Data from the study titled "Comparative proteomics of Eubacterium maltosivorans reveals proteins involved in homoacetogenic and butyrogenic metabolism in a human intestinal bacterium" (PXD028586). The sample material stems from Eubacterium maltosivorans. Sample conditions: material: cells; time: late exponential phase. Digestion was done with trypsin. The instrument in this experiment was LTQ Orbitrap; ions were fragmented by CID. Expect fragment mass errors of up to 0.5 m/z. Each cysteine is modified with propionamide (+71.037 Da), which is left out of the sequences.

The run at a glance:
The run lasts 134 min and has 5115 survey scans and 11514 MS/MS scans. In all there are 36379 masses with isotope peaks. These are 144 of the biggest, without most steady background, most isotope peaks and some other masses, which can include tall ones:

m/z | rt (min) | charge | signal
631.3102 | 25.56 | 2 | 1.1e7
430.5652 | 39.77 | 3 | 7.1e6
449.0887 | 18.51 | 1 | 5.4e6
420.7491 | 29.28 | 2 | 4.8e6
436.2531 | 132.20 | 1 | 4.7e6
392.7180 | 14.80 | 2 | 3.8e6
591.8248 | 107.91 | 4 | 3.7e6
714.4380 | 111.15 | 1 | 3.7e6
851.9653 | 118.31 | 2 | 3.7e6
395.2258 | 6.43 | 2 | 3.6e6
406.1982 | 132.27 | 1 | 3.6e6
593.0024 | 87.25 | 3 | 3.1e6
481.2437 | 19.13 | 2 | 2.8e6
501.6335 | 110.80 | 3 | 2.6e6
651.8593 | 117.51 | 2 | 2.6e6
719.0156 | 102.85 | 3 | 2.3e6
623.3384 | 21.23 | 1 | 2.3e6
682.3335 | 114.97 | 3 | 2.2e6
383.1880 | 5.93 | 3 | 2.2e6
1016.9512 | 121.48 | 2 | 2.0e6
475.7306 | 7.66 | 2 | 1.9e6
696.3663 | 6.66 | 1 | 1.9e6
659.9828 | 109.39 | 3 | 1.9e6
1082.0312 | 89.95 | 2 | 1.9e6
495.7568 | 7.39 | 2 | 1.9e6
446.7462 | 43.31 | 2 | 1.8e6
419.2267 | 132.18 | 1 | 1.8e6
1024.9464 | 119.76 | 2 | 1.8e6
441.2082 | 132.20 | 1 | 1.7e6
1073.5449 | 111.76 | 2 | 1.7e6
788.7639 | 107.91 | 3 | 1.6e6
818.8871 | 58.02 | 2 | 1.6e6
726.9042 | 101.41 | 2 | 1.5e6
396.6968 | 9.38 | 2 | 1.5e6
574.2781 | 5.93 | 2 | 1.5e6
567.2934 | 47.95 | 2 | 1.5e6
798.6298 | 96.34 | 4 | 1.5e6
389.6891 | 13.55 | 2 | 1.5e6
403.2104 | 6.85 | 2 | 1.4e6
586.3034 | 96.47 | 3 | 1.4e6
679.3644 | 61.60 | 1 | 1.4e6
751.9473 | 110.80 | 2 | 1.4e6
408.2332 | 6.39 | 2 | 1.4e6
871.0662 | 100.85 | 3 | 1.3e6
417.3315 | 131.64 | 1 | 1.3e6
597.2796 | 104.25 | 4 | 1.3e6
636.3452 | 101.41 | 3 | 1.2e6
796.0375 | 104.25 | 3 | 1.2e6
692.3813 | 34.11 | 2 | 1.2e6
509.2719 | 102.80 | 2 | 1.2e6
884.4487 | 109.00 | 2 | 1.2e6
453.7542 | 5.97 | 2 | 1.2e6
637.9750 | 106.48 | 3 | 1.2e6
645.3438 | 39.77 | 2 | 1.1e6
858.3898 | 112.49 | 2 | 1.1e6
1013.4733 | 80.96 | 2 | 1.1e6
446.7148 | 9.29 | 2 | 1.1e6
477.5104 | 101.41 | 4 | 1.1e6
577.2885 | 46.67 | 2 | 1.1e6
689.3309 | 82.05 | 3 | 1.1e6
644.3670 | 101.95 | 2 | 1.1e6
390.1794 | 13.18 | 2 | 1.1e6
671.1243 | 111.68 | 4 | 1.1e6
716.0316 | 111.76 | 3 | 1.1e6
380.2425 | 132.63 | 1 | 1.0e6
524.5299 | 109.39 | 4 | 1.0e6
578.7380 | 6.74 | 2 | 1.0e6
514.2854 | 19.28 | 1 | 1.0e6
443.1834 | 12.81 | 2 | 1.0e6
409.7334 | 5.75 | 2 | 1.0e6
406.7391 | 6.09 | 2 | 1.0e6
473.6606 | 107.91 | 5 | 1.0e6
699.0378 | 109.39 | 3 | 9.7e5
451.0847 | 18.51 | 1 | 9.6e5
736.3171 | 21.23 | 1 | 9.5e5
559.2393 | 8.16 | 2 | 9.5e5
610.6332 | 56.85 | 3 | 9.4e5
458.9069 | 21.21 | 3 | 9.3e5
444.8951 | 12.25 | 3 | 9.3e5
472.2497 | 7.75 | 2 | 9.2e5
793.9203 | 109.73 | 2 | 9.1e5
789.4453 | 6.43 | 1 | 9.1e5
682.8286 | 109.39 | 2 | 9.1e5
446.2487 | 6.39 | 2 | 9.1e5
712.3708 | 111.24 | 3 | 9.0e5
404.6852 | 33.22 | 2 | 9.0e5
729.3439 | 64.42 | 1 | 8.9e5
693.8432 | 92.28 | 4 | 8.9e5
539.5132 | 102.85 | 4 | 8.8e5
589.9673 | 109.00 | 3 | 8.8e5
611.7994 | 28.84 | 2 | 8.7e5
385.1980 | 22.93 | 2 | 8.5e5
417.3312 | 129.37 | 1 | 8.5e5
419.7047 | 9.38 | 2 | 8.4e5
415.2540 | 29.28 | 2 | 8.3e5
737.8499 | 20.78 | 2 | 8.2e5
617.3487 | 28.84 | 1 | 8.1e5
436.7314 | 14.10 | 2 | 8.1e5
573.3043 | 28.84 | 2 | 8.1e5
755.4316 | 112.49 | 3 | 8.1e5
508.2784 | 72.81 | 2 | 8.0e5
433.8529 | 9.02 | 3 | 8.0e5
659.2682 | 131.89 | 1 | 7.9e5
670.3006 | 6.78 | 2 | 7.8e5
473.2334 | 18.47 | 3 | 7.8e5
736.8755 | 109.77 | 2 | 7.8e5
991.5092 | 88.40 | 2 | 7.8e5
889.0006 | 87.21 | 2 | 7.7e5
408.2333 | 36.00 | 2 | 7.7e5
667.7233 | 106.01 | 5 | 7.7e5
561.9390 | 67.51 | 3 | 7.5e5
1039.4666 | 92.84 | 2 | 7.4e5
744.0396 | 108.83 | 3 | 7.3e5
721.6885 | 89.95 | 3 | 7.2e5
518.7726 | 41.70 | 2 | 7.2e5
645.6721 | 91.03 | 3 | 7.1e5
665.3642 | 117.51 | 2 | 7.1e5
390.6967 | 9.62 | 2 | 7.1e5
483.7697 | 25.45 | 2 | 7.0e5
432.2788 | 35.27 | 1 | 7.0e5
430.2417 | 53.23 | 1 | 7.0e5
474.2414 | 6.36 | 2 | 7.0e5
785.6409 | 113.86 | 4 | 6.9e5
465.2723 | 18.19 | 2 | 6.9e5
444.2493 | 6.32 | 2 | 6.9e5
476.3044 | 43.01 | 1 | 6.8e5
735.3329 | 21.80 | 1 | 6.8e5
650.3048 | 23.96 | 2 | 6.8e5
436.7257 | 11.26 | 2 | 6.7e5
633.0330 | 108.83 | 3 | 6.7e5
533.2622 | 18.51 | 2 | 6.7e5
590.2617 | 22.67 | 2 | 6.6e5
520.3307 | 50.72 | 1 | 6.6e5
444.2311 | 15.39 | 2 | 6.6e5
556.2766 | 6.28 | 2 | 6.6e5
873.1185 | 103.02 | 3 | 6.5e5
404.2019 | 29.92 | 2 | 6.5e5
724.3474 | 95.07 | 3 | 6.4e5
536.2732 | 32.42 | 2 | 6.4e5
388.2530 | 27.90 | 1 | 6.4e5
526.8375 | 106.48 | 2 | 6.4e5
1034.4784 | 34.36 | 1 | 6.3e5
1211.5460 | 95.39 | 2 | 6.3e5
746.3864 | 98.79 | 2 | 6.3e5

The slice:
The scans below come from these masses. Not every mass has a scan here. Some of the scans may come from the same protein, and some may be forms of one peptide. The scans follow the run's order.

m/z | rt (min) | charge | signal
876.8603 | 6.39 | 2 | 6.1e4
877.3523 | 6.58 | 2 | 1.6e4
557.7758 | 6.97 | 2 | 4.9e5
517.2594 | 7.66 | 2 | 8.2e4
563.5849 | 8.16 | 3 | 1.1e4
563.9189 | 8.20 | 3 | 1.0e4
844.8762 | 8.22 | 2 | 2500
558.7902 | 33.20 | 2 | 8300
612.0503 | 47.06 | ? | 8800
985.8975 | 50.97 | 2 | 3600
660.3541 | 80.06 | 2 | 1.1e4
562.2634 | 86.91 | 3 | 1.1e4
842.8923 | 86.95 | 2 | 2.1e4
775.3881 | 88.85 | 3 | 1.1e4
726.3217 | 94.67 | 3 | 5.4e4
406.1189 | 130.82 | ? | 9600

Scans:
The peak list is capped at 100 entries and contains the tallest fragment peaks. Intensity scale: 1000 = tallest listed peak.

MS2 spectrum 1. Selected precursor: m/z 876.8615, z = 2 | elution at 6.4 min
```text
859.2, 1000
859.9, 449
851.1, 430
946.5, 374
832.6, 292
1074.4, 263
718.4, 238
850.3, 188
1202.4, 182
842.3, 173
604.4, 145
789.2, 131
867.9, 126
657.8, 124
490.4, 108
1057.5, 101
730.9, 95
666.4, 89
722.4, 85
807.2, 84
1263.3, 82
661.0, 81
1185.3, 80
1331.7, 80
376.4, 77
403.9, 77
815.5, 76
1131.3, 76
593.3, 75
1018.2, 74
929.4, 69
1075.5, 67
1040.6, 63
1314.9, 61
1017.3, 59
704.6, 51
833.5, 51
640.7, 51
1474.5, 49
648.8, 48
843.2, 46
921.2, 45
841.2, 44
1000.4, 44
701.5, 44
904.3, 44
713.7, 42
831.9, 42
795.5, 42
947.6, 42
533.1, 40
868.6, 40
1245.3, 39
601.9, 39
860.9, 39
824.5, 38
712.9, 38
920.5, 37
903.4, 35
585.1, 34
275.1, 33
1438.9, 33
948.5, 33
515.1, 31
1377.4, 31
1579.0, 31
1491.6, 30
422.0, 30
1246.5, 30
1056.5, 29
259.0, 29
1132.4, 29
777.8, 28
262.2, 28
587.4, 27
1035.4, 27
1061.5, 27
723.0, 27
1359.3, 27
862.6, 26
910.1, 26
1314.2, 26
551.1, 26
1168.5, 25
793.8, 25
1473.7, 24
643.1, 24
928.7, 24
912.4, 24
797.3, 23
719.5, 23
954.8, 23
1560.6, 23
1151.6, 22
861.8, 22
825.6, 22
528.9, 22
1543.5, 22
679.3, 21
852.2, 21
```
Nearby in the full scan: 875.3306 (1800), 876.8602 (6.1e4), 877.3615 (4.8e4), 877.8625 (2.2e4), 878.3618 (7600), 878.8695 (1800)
Ion assignments:
946.5,y8+
832.6,y7+
1074.4,y9+
718.4,y6+
1202.4,y10+
604.4,y5+
789.2,b6-H2O+
867.9,precursor-H2O++
490.4,y4+
1057.5,y9-NH3+
730.9,y12++
666.4,y11++
807.2,b6+
1263.3,b10+
1331.7,y11+
376.4,y3+
929.4,y8-NH3+
1075.5,y9+ iso1
833.5,y7+ iso1
904.3,b7-NH3+
947.6,y8+ iso1
533.1,b4-H2O+
903.4,b7-H2O+
275.1,b2-H2O+
1491.6,b12+
1056.5,y9-H2O+
262.2,y2+
587.4,y5-NH3+
1035.4,b8+
551.1,b4+
1473.7,b12-H2O+
719.5,y6+ iso1
1560.6,b13-H2O+
679.3,b5+
Ranked matches:
- EYEEQQNNNNNNSR (confidence 99%)
Protein: Asp23/Gls24 family envelope stress response protein (CPZ25_015340, A0A4P9CAY8)

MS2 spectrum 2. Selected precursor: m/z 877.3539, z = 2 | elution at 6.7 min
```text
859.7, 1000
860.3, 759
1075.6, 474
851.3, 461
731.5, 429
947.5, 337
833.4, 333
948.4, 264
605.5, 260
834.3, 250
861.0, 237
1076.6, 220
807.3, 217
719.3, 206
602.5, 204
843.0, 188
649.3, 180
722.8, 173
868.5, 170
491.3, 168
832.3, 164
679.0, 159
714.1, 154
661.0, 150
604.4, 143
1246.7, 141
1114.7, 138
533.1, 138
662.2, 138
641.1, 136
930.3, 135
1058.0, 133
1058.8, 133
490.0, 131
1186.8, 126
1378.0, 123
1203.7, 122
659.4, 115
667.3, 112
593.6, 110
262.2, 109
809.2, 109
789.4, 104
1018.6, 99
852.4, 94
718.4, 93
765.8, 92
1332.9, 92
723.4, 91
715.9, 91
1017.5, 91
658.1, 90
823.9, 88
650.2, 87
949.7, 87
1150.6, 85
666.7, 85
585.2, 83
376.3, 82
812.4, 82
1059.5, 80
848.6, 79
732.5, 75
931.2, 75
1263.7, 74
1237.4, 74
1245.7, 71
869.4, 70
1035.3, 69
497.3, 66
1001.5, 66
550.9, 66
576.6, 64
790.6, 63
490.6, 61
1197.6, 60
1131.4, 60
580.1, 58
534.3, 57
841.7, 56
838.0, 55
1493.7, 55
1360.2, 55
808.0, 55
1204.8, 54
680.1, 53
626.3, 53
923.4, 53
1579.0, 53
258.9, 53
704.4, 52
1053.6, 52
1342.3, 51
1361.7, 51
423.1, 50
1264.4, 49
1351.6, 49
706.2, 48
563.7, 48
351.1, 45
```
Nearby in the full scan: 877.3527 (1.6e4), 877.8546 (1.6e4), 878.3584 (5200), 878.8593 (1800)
Ion assignments:
1075.6,y9+
731.5,y12++
947.5,y8+
833.4,y7+
605.5,y5+
1076.6,y9+ iso1
807.3,b6+
719.3,y6+
602.5,y10++
868.5,precursor-H2O++
491.3,y4+
1246.7,b10-NH3+
1203.7,y10+
262.2,y2+
789.4,b6-H2O+
1017.5,b8-H2O+
376.3,y3+
1263.7,b10+
1245.7,b10-H2O+
1035.3,b8+
790.6,b6-H2O+ iso1
1131.4,b9-H2O+
1204.8,y10+ iso1
1361.7,b11-NH3+
Ranked matches:
- EYEEQQNNNNN(deam)NSR (confidence 45%)
- EYEEQQNNN(deam)NNNSR (confidence 25%)
- EYEEQQNNNN(deam)NNSR (confidence 20%)
- EYEEQQNNNNNN(deam)SR (confidence 5%)
Positional isomers that this scan does not fully resolve.
Protein: Asp23/Gls24 family envelope stress response protein (CPZ25_015340, A0A4P9CAY8)

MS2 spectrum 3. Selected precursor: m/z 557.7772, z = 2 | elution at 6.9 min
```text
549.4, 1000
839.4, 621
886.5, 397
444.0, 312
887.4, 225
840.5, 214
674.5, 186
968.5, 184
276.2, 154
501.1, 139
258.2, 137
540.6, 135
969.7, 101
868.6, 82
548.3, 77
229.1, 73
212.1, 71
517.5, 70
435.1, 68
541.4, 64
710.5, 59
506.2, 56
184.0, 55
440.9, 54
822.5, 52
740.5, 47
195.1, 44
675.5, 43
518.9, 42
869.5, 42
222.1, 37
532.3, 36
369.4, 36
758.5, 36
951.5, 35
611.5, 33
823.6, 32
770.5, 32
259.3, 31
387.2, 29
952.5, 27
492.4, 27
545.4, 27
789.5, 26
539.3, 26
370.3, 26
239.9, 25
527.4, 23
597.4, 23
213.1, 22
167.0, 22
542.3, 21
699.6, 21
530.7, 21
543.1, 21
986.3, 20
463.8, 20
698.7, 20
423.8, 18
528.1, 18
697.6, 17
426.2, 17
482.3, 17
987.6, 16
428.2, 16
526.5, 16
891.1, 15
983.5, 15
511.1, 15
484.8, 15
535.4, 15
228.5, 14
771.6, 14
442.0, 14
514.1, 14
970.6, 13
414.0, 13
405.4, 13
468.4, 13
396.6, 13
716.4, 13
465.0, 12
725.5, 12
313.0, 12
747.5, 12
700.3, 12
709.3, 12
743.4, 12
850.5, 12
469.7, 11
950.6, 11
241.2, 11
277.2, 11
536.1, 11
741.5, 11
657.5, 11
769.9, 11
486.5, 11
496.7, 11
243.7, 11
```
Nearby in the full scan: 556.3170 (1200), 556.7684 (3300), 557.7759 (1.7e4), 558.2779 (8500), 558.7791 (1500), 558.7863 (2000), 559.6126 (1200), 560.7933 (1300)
Ion assignments:
839.4,b7+
886.5,y7+
444.0,y7++
887.4,y7+ iso1
840.5,b7+ iso1
674.5,y5+
968.5,b8+
276.2,y2+
501.1,y8++
258.2,y2-H2O+
969.7,b8+ iso1
868.6,y7-H2O+
229.1,b2+
212.1,b2-NH3+
710.5,b6+
675.5,y5+ iso1
951.5,b8-NH3+
387.2,y3-H2O+
789.5,y6+
597.4,b5+
Ranked matches:
- NNPDRLEEK (confidence 99%)
Protein: Large ribosomal subunit protein bL33 (rpmG, A0A4P9CC45)

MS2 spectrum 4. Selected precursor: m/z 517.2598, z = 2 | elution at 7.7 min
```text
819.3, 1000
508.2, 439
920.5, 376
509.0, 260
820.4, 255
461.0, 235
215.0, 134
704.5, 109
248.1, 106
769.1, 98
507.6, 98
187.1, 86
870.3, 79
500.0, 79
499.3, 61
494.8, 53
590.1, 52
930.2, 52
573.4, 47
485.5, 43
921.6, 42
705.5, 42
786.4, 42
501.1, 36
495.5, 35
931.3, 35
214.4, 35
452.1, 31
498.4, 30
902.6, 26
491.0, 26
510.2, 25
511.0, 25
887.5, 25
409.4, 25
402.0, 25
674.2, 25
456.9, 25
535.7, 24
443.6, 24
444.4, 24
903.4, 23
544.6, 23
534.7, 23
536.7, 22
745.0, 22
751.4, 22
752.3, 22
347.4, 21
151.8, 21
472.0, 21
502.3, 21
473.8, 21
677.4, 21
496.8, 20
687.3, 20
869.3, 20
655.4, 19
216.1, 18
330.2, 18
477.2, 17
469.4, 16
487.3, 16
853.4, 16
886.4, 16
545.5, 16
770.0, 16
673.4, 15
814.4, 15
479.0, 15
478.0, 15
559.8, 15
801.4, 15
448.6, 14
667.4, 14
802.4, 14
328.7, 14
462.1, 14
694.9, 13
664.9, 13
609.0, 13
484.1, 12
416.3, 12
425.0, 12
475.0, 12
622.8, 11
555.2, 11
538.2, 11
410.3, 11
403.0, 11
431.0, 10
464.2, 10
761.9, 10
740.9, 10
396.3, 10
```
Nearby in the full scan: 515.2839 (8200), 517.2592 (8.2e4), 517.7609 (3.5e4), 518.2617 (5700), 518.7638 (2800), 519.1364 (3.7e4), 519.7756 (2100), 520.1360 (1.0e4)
Ion assignments:
819.3,y7+
508.2,precursor-H2O++
920.5,y8+
820.4,y7+ iso1
461.0,y4+ or y8++
215.0,b2+
704.5,y6+
248.1,y2+
769.1,b7-NH3+
187.1,a2+
870.3,b8-NH3+
921.6,y8+ iso1
705.5,y6+ iso1
786.4,b7+
887.5,b8+
347.4,y3+
770.0,b7-NH3+ iso1
Ranked matches:
- ITDNENVTK (confidence 99%)
Protein: Asp23/Gls24 family envelope stress response protein (CPZ25_015340, A0A4P9CAY8)

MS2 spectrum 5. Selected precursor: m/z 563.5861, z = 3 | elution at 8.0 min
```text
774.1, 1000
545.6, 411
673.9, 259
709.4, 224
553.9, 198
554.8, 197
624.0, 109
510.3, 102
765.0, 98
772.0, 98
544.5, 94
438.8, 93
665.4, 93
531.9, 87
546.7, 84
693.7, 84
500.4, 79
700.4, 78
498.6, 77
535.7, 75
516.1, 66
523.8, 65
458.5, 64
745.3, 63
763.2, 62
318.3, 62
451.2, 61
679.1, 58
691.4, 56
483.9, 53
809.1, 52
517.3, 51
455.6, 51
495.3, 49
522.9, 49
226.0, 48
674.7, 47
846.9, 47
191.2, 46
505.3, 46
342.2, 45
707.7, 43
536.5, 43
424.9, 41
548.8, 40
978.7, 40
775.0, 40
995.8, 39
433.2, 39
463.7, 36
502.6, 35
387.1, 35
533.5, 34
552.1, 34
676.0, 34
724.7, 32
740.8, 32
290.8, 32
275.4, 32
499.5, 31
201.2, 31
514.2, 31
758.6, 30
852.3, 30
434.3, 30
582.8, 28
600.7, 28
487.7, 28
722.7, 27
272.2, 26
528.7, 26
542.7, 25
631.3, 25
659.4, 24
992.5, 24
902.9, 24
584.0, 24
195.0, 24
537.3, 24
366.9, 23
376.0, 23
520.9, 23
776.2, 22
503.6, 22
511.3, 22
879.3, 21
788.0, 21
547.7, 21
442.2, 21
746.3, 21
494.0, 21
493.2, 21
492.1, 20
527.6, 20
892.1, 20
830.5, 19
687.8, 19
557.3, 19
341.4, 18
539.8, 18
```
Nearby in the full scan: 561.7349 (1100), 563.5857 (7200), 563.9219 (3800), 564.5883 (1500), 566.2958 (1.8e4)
Ion assignments:
774.1,y13++
673.9,y11++
709.4,y12++
510.3,y13-H2O+++
765.0,y13-H2O++
772.0,b14++
438.8,y7++
745.3,y6+
272.2,b3+
631.3,y5+
746.3,y6+ iso1
Ranked matches:
- AAEATMHTMNNNQQK (confidence 99%)
Protein: Asp23/Gls24 family envelope stress response protein (CPZ25_015340, A0A4P9CAY8)

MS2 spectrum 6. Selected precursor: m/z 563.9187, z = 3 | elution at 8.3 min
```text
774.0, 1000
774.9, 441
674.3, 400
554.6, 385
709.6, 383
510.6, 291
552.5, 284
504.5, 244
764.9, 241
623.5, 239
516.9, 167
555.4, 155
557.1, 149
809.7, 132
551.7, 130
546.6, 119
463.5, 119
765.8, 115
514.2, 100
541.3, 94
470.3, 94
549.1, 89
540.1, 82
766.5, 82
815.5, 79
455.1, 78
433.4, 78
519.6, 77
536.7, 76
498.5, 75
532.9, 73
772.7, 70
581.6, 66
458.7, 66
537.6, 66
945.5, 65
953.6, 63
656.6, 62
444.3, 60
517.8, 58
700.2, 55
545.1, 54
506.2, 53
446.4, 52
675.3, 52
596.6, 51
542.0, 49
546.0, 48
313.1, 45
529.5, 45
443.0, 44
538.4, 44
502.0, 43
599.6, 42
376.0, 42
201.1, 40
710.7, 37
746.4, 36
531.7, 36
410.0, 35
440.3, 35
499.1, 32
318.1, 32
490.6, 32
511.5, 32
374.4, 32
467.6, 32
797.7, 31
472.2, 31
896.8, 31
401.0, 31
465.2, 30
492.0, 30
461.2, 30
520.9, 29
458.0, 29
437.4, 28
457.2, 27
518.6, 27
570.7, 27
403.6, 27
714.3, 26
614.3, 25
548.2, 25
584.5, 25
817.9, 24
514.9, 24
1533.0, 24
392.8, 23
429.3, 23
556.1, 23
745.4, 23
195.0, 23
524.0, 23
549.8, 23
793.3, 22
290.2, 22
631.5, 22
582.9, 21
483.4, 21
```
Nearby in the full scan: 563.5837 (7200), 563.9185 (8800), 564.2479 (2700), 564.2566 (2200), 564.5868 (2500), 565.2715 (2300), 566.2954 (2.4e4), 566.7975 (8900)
Ion assignments:
774.0,y13++
674.3,y11++
709.6,y12++
510.6,y13-H2O+++ or y13-NH3+++
764.9,y13-H2O++
623.5,y10++
809.7,y14++
549.1,y9-H2O++ or y9-NH3++
540.1,y14+++
444.3,b5+
745.4,y6+
Ranked matches:
- AAEATMHTMNNNQQK isolated at M+1 (confidence 65%)
- AAEATMHTMN(deam)NNQQK (confidence 15%)
- AAEATMHTMNN(deam)NQQK (confidence 15%)
Either deamidation, or the instrument picked a heavier isotope.
Protein: Asp23/Gls24 family envelope stress response protein (CPZ25_015340, A0A4P9CAY8)

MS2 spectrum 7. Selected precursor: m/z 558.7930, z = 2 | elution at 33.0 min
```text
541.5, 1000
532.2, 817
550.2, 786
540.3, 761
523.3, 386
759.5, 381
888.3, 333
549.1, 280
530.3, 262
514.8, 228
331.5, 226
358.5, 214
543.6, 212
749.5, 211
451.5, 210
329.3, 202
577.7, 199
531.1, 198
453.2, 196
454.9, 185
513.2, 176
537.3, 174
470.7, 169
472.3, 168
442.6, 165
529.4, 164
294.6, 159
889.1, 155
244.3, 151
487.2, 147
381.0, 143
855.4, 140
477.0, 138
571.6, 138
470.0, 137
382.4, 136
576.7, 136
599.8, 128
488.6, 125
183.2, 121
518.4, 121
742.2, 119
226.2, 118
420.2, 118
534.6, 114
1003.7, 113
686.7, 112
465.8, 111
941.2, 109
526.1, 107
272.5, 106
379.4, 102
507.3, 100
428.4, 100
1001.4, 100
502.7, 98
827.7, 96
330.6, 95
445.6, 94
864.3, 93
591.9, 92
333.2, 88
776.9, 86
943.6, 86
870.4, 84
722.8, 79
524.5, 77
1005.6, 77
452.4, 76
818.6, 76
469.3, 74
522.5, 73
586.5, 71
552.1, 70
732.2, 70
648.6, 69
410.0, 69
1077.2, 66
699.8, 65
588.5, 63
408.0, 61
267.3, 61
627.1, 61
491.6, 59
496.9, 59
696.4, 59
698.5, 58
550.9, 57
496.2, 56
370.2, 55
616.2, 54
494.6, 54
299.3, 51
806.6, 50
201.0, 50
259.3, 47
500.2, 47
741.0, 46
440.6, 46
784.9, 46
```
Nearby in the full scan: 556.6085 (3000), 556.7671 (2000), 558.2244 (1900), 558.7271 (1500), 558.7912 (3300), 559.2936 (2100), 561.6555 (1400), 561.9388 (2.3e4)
Ion assignments:
550.2,precursor-H2O++
759.5,y7+
888.3,y8+
889.1,y8+ iso1
244.3,y2+
487.2,b4+
226.2,y2-H2O+
1003.7,y9+
469.3,b4-H2O+
586.5,b5+
Ranked matches:
- LDEEVISSPK (confidence 99%)
Protein: Protein translocase subunit SecD (secD, A0A4P9CF03)

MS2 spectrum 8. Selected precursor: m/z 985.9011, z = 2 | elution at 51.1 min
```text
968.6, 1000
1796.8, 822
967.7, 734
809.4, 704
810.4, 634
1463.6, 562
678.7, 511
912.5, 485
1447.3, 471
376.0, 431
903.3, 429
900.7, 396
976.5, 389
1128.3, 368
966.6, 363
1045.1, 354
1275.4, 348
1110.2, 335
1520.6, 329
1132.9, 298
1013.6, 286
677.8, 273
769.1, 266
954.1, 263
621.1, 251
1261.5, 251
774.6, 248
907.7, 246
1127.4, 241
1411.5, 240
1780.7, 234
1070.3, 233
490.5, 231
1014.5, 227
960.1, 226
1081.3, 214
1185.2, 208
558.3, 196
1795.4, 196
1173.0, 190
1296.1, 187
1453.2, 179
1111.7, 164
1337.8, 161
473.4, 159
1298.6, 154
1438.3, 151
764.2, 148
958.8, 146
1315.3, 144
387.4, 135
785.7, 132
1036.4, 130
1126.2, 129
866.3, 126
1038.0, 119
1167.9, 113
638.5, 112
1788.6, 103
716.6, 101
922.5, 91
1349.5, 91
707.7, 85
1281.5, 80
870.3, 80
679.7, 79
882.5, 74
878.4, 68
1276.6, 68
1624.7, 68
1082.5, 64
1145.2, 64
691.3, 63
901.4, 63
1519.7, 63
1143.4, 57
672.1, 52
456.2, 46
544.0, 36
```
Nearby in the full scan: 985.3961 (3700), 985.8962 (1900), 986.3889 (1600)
Ion assignments:
809.4,y8+
1463.6,b14-NH3+
376.0,y3+
900.7,b8+
976.5,precursor-H2O++
1013.6,y10+
621.1,y6+
1070.3,y11+
490.5,y5+
558.3,b5+
473.4,y5-NH3+
1298.6,y13+
764.2,y15++
1349.5,b13+
1281.5,y13-NH3+
882.5,b8-H2O+
878.4,y17++
1624.7,y16-NH3+
1519.7,b15-H2O+
1143.4,b11-H2O+
672.1,b6+
Ranked matches:
- VDNDNNNNGGFMGMGGNSR isolated at M+1 (confidence 95%)
Protein: Asp23/Gls24 family envelope stress response protein (CPZ25_015340, A0A4P9CAY8)

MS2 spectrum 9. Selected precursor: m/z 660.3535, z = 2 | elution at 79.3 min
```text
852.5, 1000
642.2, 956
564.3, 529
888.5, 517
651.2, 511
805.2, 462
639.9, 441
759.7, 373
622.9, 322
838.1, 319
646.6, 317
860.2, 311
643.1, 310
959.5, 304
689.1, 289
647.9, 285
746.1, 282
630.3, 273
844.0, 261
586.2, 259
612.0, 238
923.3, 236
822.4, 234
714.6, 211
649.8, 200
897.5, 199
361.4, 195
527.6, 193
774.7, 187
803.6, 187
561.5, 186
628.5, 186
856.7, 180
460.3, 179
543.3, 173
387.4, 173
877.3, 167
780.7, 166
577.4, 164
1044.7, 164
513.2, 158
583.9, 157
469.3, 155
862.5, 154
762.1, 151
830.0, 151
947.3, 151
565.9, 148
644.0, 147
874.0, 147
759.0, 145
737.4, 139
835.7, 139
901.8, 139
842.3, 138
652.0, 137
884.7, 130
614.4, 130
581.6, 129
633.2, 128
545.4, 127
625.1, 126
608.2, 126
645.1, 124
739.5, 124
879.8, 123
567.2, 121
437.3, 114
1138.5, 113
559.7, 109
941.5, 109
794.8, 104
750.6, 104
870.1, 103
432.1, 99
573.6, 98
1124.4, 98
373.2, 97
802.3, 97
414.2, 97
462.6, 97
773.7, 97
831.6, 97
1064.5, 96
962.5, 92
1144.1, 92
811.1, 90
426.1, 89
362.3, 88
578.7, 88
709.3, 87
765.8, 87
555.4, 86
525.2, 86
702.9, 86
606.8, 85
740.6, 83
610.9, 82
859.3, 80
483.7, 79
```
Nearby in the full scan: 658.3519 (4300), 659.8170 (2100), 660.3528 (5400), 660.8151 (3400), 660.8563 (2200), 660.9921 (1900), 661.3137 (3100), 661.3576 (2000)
Ion assignments:
888.5,y8+
651.2,precursor-H2O++
759.7,y7+
860.2,b9+
959.5,b10+
630.3,y6+
361.4,y3+
460.3,y4+
543.3,b6-H2O+
941.5,b10-H2O+
432.1,b5+
414.2,b5-H2O+
Ranked matches:
- SSSGLEEAVVTLK (confidence 99%)
Protein: Protein translocase subunit SecD (secD, A0A4P9CF03)

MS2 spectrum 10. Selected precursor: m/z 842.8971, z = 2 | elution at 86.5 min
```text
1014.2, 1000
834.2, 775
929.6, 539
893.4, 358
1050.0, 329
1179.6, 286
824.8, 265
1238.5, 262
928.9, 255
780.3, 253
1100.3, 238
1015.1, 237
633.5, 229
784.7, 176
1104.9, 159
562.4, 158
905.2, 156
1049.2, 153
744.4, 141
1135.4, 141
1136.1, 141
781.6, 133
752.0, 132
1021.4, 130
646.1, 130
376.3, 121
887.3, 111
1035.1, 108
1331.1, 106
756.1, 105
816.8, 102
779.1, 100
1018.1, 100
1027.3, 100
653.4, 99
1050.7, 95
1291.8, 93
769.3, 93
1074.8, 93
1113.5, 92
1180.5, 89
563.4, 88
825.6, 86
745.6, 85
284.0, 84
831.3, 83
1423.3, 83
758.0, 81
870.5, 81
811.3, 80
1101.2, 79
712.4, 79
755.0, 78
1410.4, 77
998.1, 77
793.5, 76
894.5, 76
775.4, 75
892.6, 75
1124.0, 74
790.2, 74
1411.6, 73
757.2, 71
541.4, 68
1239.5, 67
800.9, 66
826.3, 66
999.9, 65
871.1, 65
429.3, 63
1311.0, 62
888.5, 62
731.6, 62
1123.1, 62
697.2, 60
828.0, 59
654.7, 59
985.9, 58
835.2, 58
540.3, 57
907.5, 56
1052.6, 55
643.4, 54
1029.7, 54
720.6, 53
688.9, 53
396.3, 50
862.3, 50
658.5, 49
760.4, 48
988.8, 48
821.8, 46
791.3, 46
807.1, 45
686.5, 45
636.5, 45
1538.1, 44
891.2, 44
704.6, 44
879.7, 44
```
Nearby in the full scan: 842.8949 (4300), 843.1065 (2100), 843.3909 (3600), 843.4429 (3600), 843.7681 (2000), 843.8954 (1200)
Ion assignments:
834.2,precursor-H2O++
893.4,y8+
1179.6,y11+
1238.5,b11+
780.3,y7+
1021.4,y9+
646.1,b6-H2O+
376.3,y3+
887.3,b8-H2O+
769.3,y14++
1180.5,y11+ iso1
712.4,y13++
894.5,y8+ iso1
1239.5,b11+ iso1
1052.6,b9+
Ranked matches:
- FNDEGTQLFADATQK (confidence 99%)
Protein: Protein translocase subunit SecD (secD, A0A4P9CF03)

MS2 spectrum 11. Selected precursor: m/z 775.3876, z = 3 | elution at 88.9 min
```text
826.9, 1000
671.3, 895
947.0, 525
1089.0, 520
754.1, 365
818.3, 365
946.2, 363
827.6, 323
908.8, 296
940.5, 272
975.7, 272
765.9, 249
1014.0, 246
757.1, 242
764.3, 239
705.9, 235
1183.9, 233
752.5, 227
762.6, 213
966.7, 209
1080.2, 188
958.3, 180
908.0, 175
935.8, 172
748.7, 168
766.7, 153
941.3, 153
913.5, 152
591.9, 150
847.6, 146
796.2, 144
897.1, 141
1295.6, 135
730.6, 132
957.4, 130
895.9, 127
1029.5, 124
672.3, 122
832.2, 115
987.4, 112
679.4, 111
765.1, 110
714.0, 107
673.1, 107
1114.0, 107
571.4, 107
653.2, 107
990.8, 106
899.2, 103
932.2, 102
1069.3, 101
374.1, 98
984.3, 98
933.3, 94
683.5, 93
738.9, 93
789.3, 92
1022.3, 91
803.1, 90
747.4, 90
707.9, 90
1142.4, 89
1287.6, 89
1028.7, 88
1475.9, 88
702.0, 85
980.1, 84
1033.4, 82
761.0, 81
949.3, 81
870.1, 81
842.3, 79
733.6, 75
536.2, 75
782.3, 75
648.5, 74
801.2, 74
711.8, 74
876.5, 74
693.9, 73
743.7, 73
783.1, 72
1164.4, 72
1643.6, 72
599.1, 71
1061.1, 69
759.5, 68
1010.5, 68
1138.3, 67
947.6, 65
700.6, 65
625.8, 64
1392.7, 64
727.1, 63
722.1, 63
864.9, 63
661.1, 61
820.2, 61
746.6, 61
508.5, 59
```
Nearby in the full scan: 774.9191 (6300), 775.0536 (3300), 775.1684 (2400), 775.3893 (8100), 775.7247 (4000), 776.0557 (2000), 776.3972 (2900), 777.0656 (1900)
Ion assignments:
826.9,b14++
671.3,y6+
1089.0,b19++
754.1,b13-H2O++
818.3,b14-H2O++ or b14-NH3++
940.5,b8+
975.7,b17++
765.9,y13++
705.9,b12++
1080.2,b19-H2O++
941.3,b8+ iso1
913.5,y8+
591.9,b10++
1295.6,b11+
672.3,y6+ iso1
571.4,y10++
653.2,y6-H2O+
1069.3,b9+
374.1,y3+
1028.7,y9+
782.3,y7-NH3+
648.5,b11++
1010.5,y9-H2O+
1392.7,b12-H2O+
864.9,y15-H2O++
661.1,y17+++
Ranked matches:
- TQIPHESFEIIDNQPAENLK isolated at M+1 (confidence 90%)
Protein: Uncharacterized protein (CPZ25_007900, A0A4P9C760)

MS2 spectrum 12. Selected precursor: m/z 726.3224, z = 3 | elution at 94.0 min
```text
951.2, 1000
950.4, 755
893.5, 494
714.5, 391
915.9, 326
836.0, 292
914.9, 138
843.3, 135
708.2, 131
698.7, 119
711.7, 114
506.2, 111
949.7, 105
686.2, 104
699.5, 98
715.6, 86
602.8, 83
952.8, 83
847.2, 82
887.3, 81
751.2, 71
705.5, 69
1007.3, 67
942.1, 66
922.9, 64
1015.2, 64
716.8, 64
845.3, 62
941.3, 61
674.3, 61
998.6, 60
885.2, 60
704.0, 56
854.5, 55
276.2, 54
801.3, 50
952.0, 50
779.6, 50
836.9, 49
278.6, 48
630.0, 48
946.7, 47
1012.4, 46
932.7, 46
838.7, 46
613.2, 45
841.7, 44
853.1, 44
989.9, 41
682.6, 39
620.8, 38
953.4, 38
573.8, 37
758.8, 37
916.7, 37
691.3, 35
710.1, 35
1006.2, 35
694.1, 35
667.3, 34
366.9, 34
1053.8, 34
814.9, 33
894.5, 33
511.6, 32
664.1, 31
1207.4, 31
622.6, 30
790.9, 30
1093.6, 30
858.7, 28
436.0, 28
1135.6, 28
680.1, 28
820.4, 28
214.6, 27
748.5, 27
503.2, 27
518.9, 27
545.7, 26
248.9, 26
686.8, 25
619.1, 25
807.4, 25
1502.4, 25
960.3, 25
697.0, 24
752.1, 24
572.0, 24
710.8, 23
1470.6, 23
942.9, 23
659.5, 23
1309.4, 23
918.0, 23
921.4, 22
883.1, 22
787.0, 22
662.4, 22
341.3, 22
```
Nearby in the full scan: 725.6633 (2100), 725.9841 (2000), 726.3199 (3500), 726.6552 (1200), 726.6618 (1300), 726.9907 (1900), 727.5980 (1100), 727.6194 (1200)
Ion assignments: no assignments
Ranked matches: unidentified

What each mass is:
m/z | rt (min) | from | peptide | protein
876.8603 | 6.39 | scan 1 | EYEEQQNNNNNNSR | Asp23/Gls24 family envelope stress response protein (A0A4P9CAY8)
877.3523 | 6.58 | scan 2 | EYEEQQNNNNN(deam)NSR (site uncertain) | Asp23/Gls24 family envelope stress response protein (A0A4P9CAY8)
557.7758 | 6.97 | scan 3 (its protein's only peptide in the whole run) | NNPDRLEEK | rpmG (rests on one peptide)
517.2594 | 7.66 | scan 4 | ITDNENVTK | Asp23/Gls24 family envelope stress response protein (A0A4P9CAY8)
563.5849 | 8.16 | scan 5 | AAEATMHTMNNNQQK | Asp23/Gls24 family envelope stress response protein (A0A4P9CAY8)
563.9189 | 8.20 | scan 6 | AAEATMHTMNNNQQK isolated at M+1 (uncertain) | Asp23/Gls24 family envelope stress response protein (A0A4P9CAY8)
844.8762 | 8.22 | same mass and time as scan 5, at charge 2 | AAEATMHTMNNNQQK | Asp23/Gls24 family envelope stress response protein (A0A4P9CAY8)
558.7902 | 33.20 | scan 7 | LDEEVISSPK | secD
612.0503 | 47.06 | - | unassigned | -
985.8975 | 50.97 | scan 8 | VDNDNNNNGGFMGMGGNSR isolated at M+1 | Asp23/Gls24 family envelope stress response protein (A0A4P9CAY8)
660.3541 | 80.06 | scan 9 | SSSGLEEAVVTLK | secD
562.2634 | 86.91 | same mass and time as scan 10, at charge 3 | FNDEGTQLFADATQK | secD
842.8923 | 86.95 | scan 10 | FNDEGTQLFADATQK | secD
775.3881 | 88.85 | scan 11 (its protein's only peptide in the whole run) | TQIPHESFEIIDNQPAENLK isolated at M+1 | Uncharacterized protein (A0A4P9C760) (rests on one peptide)
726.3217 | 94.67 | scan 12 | unassigned | -
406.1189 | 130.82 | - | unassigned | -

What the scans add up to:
- Scans 1, 2, 4, 5, 6 and 8: 4 peptides of Asp23/Gls24 family envelope stress response protein (CPZ25_015340, A0A4P9CAY8). These scans cover residues 2-16, 67-75 and 138-170 of its 172 residues.
- Scans 7, 9 and 10: 3 peptides of Protein translocase subunit SecD (secD, A0A4P9CF03). These scans cover residues 152-179 and 189-198 of its 419 residues.